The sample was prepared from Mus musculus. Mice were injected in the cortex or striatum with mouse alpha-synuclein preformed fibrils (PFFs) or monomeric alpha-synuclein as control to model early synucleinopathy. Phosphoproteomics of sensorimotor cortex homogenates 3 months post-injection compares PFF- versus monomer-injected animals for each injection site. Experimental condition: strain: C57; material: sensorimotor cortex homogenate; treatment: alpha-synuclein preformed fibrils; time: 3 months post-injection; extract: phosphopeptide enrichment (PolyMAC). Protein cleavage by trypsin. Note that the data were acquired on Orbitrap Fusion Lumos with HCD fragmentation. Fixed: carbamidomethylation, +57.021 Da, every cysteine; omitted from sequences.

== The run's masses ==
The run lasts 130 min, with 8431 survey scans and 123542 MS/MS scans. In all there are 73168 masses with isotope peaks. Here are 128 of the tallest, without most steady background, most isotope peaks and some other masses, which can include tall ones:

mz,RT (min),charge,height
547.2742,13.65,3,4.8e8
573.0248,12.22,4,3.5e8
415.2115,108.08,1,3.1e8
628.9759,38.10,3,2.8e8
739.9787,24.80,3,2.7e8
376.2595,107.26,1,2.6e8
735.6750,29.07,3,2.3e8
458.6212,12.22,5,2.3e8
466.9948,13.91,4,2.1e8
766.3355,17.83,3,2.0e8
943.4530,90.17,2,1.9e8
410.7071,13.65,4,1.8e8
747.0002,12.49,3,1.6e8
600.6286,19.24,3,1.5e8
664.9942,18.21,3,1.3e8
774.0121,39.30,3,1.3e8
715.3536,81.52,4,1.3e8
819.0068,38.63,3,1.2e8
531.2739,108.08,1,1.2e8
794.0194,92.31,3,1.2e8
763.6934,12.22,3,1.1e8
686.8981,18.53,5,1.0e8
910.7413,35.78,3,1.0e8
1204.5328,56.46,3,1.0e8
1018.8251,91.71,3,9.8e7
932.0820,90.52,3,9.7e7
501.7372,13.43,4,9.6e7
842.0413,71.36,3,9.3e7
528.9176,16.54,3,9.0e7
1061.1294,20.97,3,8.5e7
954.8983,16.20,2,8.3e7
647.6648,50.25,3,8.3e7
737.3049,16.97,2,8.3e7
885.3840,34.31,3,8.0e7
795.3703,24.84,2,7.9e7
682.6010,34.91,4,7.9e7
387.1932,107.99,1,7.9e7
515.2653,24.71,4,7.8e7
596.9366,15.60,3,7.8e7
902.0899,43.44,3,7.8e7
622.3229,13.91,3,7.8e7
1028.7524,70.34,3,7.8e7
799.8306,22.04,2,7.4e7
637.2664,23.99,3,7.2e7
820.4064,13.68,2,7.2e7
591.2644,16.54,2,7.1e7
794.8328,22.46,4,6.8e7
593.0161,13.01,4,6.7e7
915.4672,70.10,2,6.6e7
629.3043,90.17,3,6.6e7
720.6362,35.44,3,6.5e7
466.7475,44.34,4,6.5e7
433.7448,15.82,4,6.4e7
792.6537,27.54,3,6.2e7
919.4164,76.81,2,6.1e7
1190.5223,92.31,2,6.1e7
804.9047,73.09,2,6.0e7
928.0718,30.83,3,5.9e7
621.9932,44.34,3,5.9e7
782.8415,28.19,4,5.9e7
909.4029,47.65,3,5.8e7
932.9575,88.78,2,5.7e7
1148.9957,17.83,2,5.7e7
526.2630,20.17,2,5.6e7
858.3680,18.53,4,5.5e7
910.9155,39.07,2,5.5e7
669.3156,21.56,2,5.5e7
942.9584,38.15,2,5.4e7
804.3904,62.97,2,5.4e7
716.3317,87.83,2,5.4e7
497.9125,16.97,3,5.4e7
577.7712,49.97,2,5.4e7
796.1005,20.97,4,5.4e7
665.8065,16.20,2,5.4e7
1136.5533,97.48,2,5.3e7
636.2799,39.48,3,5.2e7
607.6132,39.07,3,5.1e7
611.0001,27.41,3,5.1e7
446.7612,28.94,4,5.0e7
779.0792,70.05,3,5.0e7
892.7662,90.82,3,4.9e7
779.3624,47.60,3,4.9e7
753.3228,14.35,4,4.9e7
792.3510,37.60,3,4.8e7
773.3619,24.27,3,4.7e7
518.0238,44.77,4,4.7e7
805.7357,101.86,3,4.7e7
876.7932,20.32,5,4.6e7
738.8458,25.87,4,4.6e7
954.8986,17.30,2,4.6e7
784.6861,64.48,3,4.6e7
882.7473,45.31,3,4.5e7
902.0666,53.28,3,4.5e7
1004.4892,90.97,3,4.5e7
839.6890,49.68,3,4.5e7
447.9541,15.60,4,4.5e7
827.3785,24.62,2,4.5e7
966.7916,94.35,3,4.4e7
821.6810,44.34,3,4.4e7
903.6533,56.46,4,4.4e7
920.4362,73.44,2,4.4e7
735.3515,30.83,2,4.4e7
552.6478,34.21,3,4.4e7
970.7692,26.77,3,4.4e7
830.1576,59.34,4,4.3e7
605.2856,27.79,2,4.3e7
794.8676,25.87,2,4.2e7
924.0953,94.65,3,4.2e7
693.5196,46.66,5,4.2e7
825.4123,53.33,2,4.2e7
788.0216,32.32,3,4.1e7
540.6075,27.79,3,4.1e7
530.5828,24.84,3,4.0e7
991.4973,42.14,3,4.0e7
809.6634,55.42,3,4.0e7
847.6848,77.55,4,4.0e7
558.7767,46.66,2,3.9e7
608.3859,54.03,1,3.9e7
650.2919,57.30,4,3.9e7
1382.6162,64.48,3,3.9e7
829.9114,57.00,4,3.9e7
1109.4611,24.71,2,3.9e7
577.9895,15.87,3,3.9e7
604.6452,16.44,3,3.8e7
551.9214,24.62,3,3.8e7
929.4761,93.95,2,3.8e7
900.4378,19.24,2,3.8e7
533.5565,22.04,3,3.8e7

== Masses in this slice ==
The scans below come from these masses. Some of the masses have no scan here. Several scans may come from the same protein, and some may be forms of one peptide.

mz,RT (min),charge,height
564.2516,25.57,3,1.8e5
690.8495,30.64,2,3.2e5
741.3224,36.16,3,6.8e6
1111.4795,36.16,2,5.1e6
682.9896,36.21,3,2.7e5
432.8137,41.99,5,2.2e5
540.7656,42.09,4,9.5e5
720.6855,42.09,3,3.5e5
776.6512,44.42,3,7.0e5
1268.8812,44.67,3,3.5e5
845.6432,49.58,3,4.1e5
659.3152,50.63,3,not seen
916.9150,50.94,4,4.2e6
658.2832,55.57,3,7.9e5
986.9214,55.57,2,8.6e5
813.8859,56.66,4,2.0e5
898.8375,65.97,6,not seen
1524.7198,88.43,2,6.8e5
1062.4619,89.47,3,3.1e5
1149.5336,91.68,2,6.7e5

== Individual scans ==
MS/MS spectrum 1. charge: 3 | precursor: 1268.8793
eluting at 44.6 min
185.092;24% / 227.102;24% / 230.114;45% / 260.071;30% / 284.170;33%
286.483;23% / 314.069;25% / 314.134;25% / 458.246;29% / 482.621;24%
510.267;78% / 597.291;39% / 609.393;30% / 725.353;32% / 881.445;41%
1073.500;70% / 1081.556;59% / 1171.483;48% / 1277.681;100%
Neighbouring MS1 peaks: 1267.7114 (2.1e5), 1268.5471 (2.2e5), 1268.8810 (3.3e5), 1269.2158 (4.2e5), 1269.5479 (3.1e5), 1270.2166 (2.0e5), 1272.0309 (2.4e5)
Peptide candidates: none found

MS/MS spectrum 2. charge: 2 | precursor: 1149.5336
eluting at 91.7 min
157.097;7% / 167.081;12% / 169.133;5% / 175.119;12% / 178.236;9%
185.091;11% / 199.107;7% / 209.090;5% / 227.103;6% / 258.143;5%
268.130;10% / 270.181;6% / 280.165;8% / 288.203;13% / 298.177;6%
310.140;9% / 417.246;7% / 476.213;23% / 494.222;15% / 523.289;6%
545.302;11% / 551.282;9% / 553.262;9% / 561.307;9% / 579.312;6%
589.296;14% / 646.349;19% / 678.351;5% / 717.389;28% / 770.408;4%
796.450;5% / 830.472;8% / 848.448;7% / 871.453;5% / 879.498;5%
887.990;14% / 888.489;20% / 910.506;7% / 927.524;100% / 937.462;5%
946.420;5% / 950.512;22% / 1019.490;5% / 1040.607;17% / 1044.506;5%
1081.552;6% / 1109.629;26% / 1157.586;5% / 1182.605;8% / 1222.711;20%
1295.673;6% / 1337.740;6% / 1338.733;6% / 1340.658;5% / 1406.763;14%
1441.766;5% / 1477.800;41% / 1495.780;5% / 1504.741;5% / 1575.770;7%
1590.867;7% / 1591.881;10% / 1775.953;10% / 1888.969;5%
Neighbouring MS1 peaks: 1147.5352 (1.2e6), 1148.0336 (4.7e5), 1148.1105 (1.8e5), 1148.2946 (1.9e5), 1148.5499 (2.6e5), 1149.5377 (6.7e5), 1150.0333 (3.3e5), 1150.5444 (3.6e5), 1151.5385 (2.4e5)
Peptide candidates:
  EPTPSIAS(+79.97)DIS(+79.97)LPIATQELR, 95%
Protein: Extended synaptotagmin-2 (Esyt2, Q3TZZ7)
Peaks accounted for: 157.097 -> internal-PS-28 | 167.081 -> internal-PS-18 | 175.119 -> y1 | 185.091 -> internal-PS | 199.107 -> a2 | 209.090 -> b2-18 | 227.103 -> b2 | 280.165 -> internal-PSI-18 | 288.203 -> y2 | 298.177 -> internal-PSI | 310.140 -> b3-18 | 417.246 -> y3 | 494.222 -> b5-18 | 545.302 -> y4 | 646.349 -> y5 | 678.351 -> b7-18 | 717.389 -> y6 | 830.472 -> y7 | 910.506 -> y8-17 | 927.524 -> y8 | 1040.607 -> y9 | 1109.629 -> y10-98 | 1222.711 -> y11-98 | 1337.740 -> y12-98 | 1338.733 -> y12-98+i | 1504.741 -> y13-98 | 1575.770 -> y14-98

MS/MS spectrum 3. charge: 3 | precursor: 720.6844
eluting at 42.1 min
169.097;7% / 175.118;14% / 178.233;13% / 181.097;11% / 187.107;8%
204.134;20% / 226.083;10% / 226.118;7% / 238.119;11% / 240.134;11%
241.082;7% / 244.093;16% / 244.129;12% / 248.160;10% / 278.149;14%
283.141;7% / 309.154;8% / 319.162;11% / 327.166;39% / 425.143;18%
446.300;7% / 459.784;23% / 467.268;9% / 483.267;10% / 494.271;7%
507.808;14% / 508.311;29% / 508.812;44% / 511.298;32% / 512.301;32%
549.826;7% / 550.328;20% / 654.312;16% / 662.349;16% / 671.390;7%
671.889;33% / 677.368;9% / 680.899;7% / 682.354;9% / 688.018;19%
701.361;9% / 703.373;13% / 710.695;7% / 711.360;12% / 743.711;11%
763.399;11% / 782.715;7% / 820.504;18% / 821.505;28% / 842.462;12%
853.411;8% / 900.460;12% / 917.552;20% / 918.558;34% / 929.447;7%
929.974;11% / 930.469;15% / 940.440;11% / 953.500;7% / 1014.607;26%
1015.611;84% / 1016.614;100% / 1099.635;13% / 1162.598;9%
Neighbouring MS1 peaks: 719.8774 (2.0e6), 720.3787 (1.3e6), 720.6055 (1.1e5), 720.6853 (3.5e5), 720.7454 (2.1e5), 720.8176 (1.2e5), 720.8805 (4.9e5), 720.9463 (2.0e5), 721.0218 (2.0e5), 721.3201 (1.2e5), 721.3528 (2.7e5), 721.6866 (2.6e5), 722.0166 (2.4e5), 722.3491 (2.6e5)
Peptide candidates:
  ERKS(+79.97)PAINFHHTPFVDGK, 90%
Protein: Janus kinase and microtubule-interacting protein 3 (Jakmip3, Q5DTN8)
Peaks accounted for: 187.107 -> y2-17 | 204.134 -> y2 | 319.162 -> y3 | 483.267 -> b4-98 | 662.349 -> y6 | 763.399 -> y7 | 900.460 -> y8 | 929.447 -> y16-17(2+) | 929.974 -> b16-98(2+) | 930.469 -> b16-98(2+)+i

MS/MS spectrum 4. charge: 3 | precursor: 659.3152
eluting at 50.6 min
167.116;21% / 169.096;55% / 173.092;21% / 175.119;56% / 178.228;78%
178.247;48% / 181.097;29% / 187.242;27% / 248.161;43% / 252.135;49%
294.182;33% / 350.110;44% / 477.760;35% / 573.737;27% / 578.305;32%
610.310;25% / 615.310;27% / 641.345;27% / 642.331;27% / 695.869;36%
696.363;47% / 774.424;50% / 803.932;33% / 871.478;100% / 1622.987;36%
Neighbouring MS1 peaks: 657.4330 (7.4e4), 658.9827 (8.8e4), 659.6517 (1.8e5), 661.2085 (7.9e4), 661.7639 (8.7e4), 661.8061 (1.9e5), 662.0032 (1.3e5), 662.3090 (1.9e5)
Peptide candidates: no reliable match

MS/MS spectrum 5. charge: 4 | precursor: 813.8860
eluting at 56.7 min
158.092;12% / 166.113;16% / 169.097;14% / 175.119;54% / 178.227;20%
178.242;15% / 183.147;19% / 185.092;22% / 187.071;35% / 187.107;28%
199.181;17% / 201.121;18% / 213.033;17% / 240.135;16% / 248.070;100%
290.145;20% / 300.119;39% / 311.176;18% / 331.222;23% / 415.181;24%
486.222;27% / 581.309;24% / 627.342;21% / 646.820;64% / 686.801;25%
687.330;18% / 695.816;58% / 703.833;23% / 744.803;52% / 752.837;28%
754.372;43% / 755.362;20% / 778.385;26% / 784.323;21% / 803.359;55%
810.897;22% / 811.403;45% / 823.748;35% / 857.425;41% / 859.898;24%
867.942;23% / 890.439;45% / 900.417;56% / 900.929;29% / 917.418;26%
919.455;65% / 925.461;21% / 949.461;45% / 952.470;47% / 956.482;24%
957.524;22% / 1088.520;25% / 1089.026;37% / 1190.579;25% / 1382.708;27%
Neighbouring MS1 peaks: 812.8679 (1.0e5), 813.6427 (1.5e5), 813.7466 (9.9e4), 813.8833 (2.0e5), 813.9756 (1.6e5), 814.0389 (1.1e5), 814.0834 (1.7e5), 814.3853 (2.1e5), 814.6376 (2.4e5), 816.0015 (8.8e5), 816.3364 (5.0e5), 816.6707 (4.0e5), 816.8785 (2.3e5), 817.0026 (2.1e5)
Peptide candidates:
  (+42.01)-AADVSVTHRPPLS(+79.97)PEAEAEAETPETVDRR, 85%
Protein: Ribonucleoprotein PTB-binding 1 (Raver1, Q9CW46)
Peaks accounted for: 158.092 -> y1-17 | 166.113 -> y2(2+) | 175.119 -> y1 | 185.092 -> b2 | 300.119 -> b3 | 331.222 -> y2 | 486.222 -> b5 | 687.330 -> y12(2+) | 778.385 -> y14-18(2+) | 900.417 -> y16(2+) | 956.482 -> y8-17 | 1088.520 -> y20-98(2+) | 1089.026 -> y20-98(2+)+i | 1190.579 -> b23-98(2+)

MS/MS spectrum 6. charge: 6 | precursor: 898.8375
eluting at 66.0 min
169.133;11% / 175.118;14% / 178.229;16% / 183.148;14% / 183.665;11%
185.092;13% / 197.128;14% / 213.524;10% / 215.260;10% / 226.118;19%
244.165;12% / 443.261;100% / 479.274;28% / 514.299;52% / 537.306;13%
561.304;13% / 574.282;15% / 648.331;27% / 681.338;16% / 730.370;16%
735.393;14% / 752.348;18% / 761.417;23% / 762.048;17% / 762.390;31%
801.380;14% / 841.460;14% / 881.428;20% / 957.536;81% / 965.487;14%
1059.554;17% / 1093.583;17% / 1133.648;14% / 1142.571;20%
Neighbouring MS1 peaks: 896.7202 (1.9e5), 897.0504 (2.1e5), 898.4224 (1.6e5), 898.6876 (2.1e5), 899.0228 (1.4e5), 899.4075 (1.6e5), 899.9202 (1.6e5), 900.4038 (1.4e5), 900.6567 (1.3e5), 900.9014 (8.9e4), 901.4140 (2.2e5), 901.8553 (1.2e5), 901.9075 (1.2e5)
Peptide candidates: unknown

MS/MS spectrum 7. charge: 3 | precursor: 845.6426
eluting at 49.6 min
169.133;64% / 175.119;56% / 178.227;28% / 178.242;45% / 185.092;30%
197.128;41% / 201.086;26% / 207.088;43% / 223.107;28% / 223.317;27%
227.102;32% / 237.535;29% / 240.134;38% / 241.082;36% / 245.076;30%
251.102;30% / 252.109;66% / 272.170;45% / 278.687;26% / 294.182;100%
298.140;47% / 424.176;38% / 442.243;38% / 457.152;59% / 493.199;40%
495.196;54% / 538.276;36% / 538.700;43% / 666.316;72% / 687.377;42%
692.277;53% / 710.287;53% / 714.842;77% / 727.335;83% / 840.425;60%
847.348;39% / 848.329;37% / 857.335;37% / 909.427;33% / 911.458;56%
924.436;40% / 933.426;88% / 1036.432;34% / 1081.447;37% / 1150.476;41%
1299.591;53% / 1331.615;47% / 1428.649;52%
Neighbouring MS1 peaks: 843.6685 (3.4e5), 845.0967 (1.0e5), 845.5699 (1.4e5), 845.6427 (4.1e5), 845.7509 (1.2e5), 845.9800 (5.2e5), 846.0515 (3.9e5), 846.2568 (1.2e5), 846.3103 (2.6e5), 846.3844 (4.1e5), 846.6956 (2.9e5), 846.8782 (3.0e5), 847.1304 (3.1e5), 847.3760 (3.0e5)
Peptide candidates:
  HNQDSQHCS(+79.97)LS(+79.97)GDEEDELFK, 90%
Protein: FK506-binding protein 15 (Fkbp15, Q6P9Q6)
Peaks accounted for: 252.109 -> b2 | 294.182 -> y2 | 424.176 -> b7(2+) | 495.196 -> b4 | 538.700 -> b9-98(2+) | 692.277 -> b6-18 | 710.287 -> b6 | 847.348 -> b7 | 909.427 -> y7 | 1150.476 -> y10-98

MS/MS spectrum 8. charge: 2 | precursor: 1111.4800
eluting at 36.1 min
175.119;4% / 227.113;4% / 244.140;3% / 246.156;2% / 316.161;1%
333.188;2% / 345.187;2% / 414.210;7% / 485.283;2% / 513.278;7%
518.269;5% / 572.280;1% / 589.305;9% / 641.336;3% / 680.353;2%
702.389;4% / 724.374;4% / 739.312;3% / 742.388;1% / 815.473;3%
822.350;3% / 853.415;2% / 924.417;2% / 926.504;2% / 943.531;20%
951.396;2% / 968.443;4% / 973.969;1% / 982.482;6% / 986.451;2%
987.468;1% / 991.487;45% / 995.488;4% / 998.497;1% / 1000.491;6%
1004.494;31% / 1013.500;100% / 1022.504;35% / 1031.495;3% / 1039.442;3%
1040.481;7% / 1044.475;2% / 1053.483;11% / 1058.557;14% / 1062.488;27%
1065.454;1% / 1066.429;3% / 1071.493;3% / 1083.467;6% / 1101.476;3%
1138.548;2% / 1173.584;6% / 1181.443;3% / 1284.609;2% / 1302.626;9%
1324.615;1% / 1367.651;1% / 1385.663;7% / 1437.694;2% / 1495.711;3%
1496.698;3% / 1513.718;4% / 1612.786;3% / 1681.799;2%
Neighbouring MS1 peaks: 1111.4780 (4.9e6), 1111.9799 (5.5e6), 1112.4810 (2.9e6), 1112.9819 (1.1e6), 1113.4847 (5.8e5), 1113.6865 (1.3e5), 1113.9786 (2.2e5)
Peptide candidates:
  SRTS(+79.97)VQT(+79.97)EDDQLIAGQSAR, 95%
Protein: Catenin alpha-2 (Ctnna2, Q61301) (or a close relative)
Peaks accounted for: 175.119 -> y1 | 227.113 -> b2-17 | 244.140 -> b2 | 246.156 -> y2 | 316.161 -> y3-17 | 333.188 -> y3 | 345.187 -> b3 | 414.210 -> b4-98 | 513.278 -> b5-98 | 518.269 -> y5 | 572.280 -> y6-17 | 589.305 -> y6 | 641.336 -> b6-98 | 702.389 -> y7 | 739.312 -> b6 | 815.473 -> y8 | 822.350 -> b7-98 | 926.504 -> y9-17 | 943.531 -> y9 | 951.396 -> b8-98 | 1058.557 -> y10 | 1062.488 -> parent-98(2+) | 1173.584 -> y11 | 1181.443 -> b10-98 | 1284.609 -> y12-18 | 1302.626 -> y12 | 1385.663 -> y13-98 | 1513.718 -> y14-98 | 1612.786 -> y15-98

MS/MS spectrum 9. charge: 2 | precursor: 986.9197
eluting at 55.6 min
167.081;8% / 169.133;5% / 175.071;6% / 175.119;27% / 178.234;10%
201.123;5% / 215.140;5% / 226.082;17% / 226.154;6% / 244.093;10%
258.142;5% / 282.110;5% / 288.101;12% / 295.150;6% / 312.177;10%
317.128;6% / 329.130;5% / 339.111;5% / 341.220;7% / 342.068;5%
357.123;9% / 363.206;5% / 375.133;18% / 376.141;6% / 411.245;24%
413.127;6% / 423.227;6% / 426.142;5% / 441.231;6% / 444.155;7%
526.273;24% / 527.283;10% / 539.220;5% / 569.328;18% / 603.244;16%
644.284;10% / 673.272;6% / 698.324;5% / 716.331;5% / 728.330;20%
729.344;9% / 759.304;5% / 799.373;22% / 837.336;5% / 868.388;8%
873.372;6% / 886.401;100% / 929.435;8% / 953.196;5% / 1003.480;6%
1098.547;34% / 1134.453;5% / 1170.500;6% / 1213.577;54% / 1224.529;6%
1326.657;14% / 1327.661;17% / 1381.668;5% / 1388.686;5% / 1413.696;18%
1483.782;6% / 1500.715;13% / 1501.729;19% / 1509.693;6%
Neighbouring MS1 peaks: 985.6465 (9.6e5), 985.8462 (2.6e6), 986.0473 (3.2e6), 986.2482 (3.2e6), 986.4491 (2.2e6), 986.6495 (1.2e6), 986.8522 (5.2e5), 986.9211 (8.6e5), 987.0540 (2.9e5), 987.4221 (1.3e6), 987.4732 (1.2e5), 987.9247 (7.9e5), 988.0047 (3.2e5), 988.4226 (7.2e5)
Peptide candidates:
  SSS(+79.97)MSSIDLVSASDDVHR, 85%
  SS(+79.97)SMSSIDLVSASDDVHR, 10%
  S(+79.97)SSMSSIDLVSASDDVHR, 5%
The fragments leave the site open.
Protein: Ceramide transfer protein (Cert1, Q9EQG9)
Fragments explained for the first candidate: 175.071 -> b2 | 175.119 -> y1 | 201.123 -> internal-SI | 244.093 -> b3-98 | 258.142 -> internal-VSA | 295.150 -> y2-17 | 312.177 -> y2 | 342.068 -> b3 | 375.133 -> b4-98 | 411.245 -> y3 | 526.273 -> y4 | 728.330 -> y6 | 799.373 -> y7 | 868.388 -> y8-18 | 886.401 -> y8 | 1098.547 -> y10 | 1213.577 -> y11 | 1326.657 -> y12 | 1327.661 -> y12+i | 1413.696 -> y13 | 1500.715 -> y14 | 1501.729 -> y14+i

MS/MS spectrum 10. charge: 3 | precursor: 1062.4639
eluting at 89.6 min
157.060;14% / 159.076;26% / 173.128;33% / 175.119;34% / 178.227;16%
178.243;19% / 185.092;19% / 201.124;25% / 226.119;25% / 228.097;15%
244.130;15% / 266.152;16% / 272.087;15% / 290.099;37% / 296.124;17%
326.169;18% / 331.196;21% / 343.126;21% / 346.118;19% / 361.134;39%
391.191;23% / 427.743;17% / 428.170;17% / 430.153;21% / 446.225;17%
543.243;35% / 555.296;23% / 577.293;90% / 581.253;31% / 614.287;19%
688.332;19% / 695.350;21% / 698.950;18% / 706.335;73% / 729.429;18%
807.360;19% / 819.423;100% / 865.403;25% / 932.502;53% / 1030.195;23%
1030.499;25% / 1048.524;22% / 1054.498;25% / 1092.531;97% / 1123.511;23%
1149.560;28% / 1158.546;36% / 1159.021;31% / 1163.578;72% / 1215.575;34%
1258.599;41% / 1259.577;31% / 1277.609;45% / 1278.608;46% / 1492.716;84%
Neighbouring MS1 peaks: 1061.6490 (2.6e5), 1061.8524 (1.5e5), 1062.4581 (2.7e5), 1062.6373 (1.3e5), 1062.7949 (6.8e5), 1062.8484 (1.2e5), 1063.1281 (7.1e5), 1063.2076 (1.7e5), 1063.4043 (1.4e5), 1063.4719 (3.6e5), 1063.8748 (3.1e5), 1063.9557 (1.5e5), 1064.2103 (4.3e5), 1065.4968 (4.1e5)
Peptide candidates:
  ASSDLSIAS(+79.97)S(+79.97)EEDKLSQNACILESVSER, 30%
  ASSDLS(+79.97)IAS(+79.97)SEEDKLSQNACILESVSER, 30%
  ASSDLS(+79.97)IASS(+79.97)EEDKLSQNACILESVSER, 25%
The fragments leave the site open.
Protein: STE20-like serine/threonine-protein kinase (Slk, O54988), if the peptide is right
Fragments explained for the first candidate: 159.076 -> b2 | 173.128 -> internal-LS-28 | 175.119 -> y1 | 201.124 -> internal-LS | 228.097 -> b3-18 | 244.130 -> internal-DK | 272.087 -> internal-SSD-18 | 290.099 -> internal-SSD | 343.126 -> b4-18 | 346.118 -> internal-NAC | 361.134 -> b4 | 391.191 -> y3 | 543.243 -> b6-18 | 577.293 -> y5 | 688.332 -> y6-18 | 706.335 -> y6 | 819.423 -> y7 | 932.502 -> y8 | 1092.531 -> y9 | 1163.578 -> y10 | 1277.609 -> y11 | 1278.608 -> y11+i | 1492.716 -> y13

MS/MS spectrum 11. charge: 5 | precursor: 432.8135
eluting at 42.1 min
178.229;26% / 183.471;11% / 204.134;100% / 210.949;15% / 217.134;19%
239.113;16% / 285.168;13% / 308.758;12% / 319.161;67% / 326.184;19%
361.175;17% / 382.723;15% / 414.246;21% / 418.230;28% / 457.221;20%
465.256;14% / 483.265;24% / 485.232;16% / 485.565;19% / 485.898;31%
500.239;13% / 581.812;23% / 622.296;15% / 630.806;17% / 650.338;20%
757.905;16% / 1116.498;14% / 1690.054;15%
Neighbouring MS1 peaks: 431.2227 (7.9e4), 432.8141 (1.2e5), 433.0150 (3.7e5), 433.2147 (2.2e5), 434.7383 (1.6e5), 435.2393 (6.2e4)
Peptide candidates:
  ERKS(+79.97)PAINFHHTPFVDGK, 98%
Protein: Janus kinase and microtubule-interacting protein 3 (Jakmip3, Q5DTN8)
Peaks accounted for: 204.134 -> y2 | 239.113 -> internal-HT | 319.161 -> y3 | 326.184 -> b6-98(2+) | 382.723 -> b7-98(2+) | 414.246 -> b3 | 418.230 -> y4 | 483.265 -> b4-98 | 500.239 -> b12(3+) | 581.812 -> b10-98(2+) | 650.338 -> b11-98(2+)

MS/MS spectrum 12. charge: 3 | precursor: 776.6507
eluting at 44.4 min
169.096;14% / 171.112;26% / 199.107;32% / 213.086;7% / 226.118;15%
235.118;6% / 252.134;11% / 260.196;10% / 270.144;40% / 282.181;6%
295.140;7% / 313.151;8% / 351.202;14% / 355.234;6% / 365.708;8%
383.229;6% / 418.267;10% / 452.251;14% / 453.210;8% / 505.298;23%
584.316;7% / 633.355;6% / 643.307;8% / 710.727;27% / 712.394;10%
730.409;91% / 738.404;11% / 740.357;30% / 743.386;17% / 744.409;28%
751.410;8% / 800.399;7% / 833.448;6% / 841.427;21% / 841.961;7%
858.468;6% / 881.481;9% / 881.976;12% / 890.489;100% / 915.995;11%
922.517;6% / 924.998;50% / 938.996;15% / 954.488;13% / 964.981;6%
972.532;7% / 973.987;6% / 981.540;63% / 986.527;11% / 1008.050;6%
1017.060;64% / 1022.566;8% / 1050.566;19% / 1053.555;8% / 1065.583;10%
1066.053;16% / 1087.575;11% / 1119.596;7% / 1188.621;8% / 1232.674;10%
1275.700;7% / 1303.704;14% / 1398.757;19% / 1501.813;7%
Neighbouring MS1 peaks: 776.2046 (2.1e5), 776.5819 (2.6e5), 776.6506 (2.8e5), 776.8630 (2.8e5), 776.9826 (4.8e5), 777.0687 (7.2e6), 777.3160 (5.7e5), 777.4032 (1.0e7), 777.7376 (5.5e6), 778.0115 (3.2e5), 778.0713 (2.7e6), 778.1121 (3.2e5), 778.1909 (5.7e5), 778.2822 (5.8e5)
Peptide candidates:
  GCDS(+79.97)PDPDTSYVLTPHTEEK, 30%
  GCDSPDPDTSY(+79.97)VLTPHTEEK, 15%
  GCDSPDPDTS(+79.97)YVLTPHTEEK, 10%
The fragments leave the site open.
Protein: Isoform 3 of Myocyte-specific enhancer factor 2A (Mef2a, Q60929-3), if the peptide is right
Fragments explained for the first candidate: 313.151 -> y5-18(2+) | 643.307 -> y5 | 740.357 -> y6 | 954.488 -> y8 | 1053.555 -> y9

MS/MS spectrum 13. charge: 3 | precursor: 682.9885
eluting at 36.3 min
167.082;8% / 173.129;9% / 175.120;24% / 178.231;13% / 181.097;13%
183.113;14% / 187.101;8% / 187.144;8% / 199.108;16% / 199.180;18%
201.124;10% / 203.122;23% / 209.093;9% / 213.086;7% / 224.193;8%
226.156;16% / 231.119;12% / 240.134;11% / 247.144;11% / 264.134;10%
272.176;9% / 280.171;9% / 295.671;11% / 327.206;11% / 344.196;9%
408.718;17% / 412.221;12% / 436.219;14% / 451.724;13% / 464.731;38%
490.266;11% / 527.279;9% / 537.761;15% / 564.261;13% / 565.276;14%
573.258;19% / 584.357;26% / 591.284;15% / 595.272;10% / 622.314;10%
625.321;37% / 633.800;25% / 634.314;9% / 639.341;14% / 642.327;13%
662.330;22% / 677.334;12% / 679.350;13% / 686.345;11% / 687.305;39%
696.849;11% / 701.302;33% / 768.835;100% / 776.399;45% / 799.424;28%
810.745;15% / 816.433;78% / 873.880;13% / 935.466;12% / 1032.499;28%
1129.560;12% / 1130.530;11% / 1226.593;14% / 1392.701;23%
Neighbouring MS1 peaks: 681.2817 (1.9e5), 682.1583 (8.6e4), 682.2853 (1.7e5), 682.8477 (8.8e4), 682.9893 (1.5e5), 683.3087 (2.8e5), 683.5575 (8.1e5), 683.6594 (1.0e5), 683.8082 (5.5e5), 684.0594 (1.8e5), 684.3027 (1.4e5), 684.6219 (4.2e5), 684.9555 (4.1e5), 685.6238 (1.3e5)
Peptide candidates:
  VMPTKS(+79.97)PPPPGGGSLGMNSR, 80%
  VMPT(+79.97)KSPPPPGGGSLGMNSR, 10%
The fragments leave the site open.
Protein: Isoform 3 of Myocyte-specific enhancer factor 2A (Mef2a, Q60929-3) (or a close relative)
Fragments explained for the first candidate: 175.120 -> y1 | 203.122 -> a2 | 231.119 -> b2 | 564.261 -> y5 | 565.276 -> y12(2+) | 662.330 -> y14(2+) | 677.334 -> y6 | 696.849 -> y15-98(2+) | 1032.499 -> y11 | 1129.560 -> y12 | 1226.593 -> y13

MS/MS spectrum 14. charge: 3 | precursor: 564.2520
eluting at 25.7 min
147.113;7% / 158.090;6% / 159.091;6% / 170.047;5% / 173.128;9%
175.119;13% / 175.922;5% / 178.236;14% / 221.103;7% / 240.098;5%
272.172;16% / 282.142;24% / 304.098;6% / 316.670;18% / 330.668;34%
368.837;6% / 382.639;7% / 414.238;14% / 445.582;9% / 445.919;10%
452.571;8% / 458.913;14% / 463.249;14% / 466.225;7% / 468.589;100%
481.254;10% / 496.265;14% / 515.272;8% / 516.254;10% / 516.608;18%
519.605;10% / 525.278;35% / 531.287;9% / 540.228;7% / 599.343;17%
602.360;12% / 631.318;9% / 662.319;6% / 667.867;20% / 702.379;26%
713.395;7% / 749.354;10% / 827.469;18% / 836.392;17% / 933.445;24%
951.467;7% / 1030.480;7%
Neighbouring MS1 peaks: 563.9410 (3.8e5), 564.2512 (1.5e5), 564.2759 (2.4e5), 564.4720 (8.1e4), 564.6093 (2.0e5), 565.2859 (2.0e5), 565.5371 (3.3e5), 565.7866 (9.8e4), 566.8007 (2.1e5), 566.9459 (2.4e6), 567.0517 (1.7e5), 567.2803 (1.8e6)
Peptide candidates:
  HKMS(+79.97)PPPSSFNEPR, 99%
Protein: Ribonucleoprotein PTB-binding 1 (Raver1, Q9CW46)
Peaks accounted for: 158.090 -> y1-17 | 175.119 -> y1 | 272.172 -> y2 | 282.142 -> b5-98(2+) | 330.668 -> b6-98(2+) | 466.225 -> b4-98 | 662.319 -> y5 | 749.354 -> y6 | 836.392 -> y7 | 933.445 -> y8 | 1030.480 -> y9

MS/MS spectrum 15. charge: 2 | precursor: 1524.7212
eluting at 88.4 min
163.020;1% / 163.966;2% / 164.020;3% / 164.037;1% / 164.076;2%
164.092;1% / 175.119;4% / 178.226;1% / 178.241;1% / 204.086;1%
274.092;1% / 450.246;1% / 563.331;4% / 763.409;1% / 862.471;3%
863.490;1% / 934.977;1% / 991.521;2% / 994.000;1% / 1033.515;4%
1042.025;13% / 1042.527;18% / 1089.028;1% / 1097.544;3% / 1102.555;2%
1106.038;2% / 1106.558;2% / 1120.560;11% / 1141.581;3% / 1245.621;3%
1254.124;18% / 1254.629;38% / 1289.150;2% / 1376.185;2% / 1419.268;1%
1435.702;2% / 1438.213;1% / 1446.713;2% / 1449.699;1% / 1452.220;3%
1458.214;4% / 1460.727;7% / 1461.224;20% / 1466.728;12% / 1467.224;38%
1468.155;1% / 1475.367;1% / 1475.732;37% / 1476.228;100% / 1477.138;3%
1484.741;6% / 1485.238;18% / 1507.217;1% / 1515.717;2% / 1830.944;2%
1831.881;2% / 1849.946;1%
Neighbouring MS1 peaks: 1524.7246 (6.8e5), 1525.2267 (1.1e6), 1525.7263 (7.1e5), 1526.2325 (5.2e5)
Peptide candidates:
  S(+79.97)LSSSPQAQPPRPAELSDEEVAELFQR, 45%
  SLSSS(+79.97)PQAQPPRPAELSDEEVAELFQR, 30%
  SLS(+79.97)SSPQAQPPRPAELSDEEVAELFQR, 5%
  SLSS(+79.97)SPQAQPPRPAELSDEEVAELFQR, 5%
The fragments leave the site open.
Protein: GRIP1-associated protein 1 (Gripap1, Q8VD04)
Fragments explained for the first candidate: 175.119 -> y1 | 450.246 -> y3 | 563.331 -> y4 | 763.409 -> y6 | 862.471 -> y7 | 991.521 -> y8 | 1033.515 -> y18-17(2+) | 1042.025 -> y18(2+) | 1042.527 -> y18(2+)+i | 1097.544 -> y19-17(2+) | 1102.555 -> y9-18 | 1120.560 -> y9 | 1141.581 -> y20(2+) | 1245.621 -> y22-17(2+) | 1254.124 -> y22(2+) | 1254.629 -> y22(2+)+i | 1435.702 -> y12 | 1475.732 -> parent-98(2+) | 1476.228 -> parent-98(2+)+i | 1515.717 -> parent-18(2+)

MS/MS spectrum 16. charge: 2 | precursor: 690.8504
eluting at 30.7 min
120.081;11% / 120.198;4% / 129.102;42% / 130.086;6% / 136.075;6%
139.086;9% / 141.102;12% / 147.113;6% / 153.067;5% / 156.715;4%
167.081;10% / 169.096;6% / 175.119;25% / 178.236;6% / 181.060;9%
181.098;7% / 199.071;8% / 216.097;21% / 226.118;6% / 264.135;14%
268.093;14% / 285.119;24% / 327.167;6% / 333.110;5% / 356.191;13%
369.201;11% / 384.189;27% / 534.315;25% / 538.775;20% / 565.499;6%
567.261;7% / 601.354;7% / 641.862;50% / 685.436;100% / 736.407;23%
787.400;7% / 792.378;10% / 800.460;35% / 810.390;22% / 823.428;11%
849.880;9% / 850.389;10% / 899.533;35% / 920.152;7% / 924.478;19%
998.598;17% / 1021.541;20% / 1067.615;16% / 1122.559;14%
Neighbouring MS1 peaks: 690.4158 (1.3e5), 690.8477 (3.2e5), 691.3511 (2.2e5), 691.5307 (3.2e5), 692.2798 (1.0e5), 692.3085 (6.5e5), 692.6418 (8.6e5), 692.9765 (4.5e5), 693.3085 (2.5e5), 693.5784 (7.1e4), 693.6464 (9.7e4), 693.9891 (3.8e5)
Peptide candidates:
  SQS(+79.97)VVDPTALKR, 99%
Protein: Clavesin-2 (Clvs2, Q8BG92)
Peaks accounted for: 175.119 -> y1 | 199.071 -> b2-17 | 216.097 -> b2 | 285.119 -> b3-98 | 384.189 -> b4-98 | 534.315 -> y10-98(2+) | 641.862 -> parent-98(2+) | 685.436 -> y6 | 800.460 -> y7 | 899.533 -> y8 | 998.598 -> y9 | 1067.615 -> y10-98

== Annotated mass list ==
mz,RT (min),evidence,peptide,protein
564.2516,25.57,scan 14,HKMS(+79.97)PPPSSFNEPR,Raver1
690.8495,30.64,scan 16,SQS(+79.97)VVDPTALKR,Clvs2
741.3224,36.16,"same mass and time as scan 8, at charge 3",SRTS(+79.97)VQT(+79.97)EDDQLIAGQSAR,Ctnna2 (or a close relative)
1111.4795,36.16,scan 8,SRTS(+79.97)VQT(+79.97)EDDQLIAGQSAR,Ctnna2 (or a close relative)
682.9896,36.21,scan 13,VMPTKS(+79.97)PPPPGGGSLGMNSR (site uncertain),Mef2a (or a close relative)
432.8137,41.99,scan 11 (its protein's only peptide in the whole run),ERKS(+79.97)PAINFHHTPFVDGK,Jakmip3 (rests on one peptide)
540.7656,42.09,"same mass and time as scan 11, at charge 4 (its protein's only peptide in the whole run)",ERKS(+79.97)PAINFHHTPFVDGK,Jakmip3 (rests on one peptide)
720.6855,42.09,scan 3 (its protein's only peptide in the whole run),ERKS(+79.97)PAINFHHTPFVDGK,Jakmip3 (rests on one peptide)
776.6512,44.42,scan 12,GCDS(+79.97)PDPDTSYVLTPHTEEK (only a guess),"Mef2a, if the peptide is right"
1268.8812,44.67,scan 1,not assigned,-
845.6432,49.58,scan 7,HNQDSQHCS(+79.97)LS(+79.97)GDEEDELFK,Fkbp15
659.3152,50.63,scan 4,not assigned,-
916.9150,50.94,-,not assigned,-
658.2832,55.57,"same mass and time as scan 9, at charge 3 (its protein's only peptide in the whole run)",SSS(+79.97)MSSIDLVSASDDVHR (site uncertain),Cert1 (rests on one peptide)
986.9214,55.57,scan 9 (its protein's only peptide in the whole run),SSS(+79.97)MSSIDLVSASDDVHR (site uncertain),Cert1 (rests on one peptide)
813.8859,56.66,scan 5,(+42.01)-AADVSVTHRPPLS(+79.97)PEAEAEAETPETVDRR,Raver1
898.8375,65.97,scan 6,not assigned,-
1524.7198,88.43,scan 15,S(+79.97)LSSSPQAQPPRPAELSDEEVAELFQR (site uncertain),Gripap1
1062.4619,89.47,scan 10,ASSDLSIAS(+79.97)S(+79.97)EEDKLSQNACILESVSER (only a guess),"Slk, if the peptide is right"
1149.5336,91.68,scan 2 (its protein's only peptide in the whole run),EPTPSIAS(+79.97)DIS(+79.97)LPIATQELR,Esyt2 (rests on one peptide)

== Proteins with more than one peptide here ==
- Scans 5 and 14: 2 peptides of Ribonucleoprotein PTB-binding 1 (Raver1, Q9CW46). These scans cover residues 2-30 and 623-636 of its 748 residues.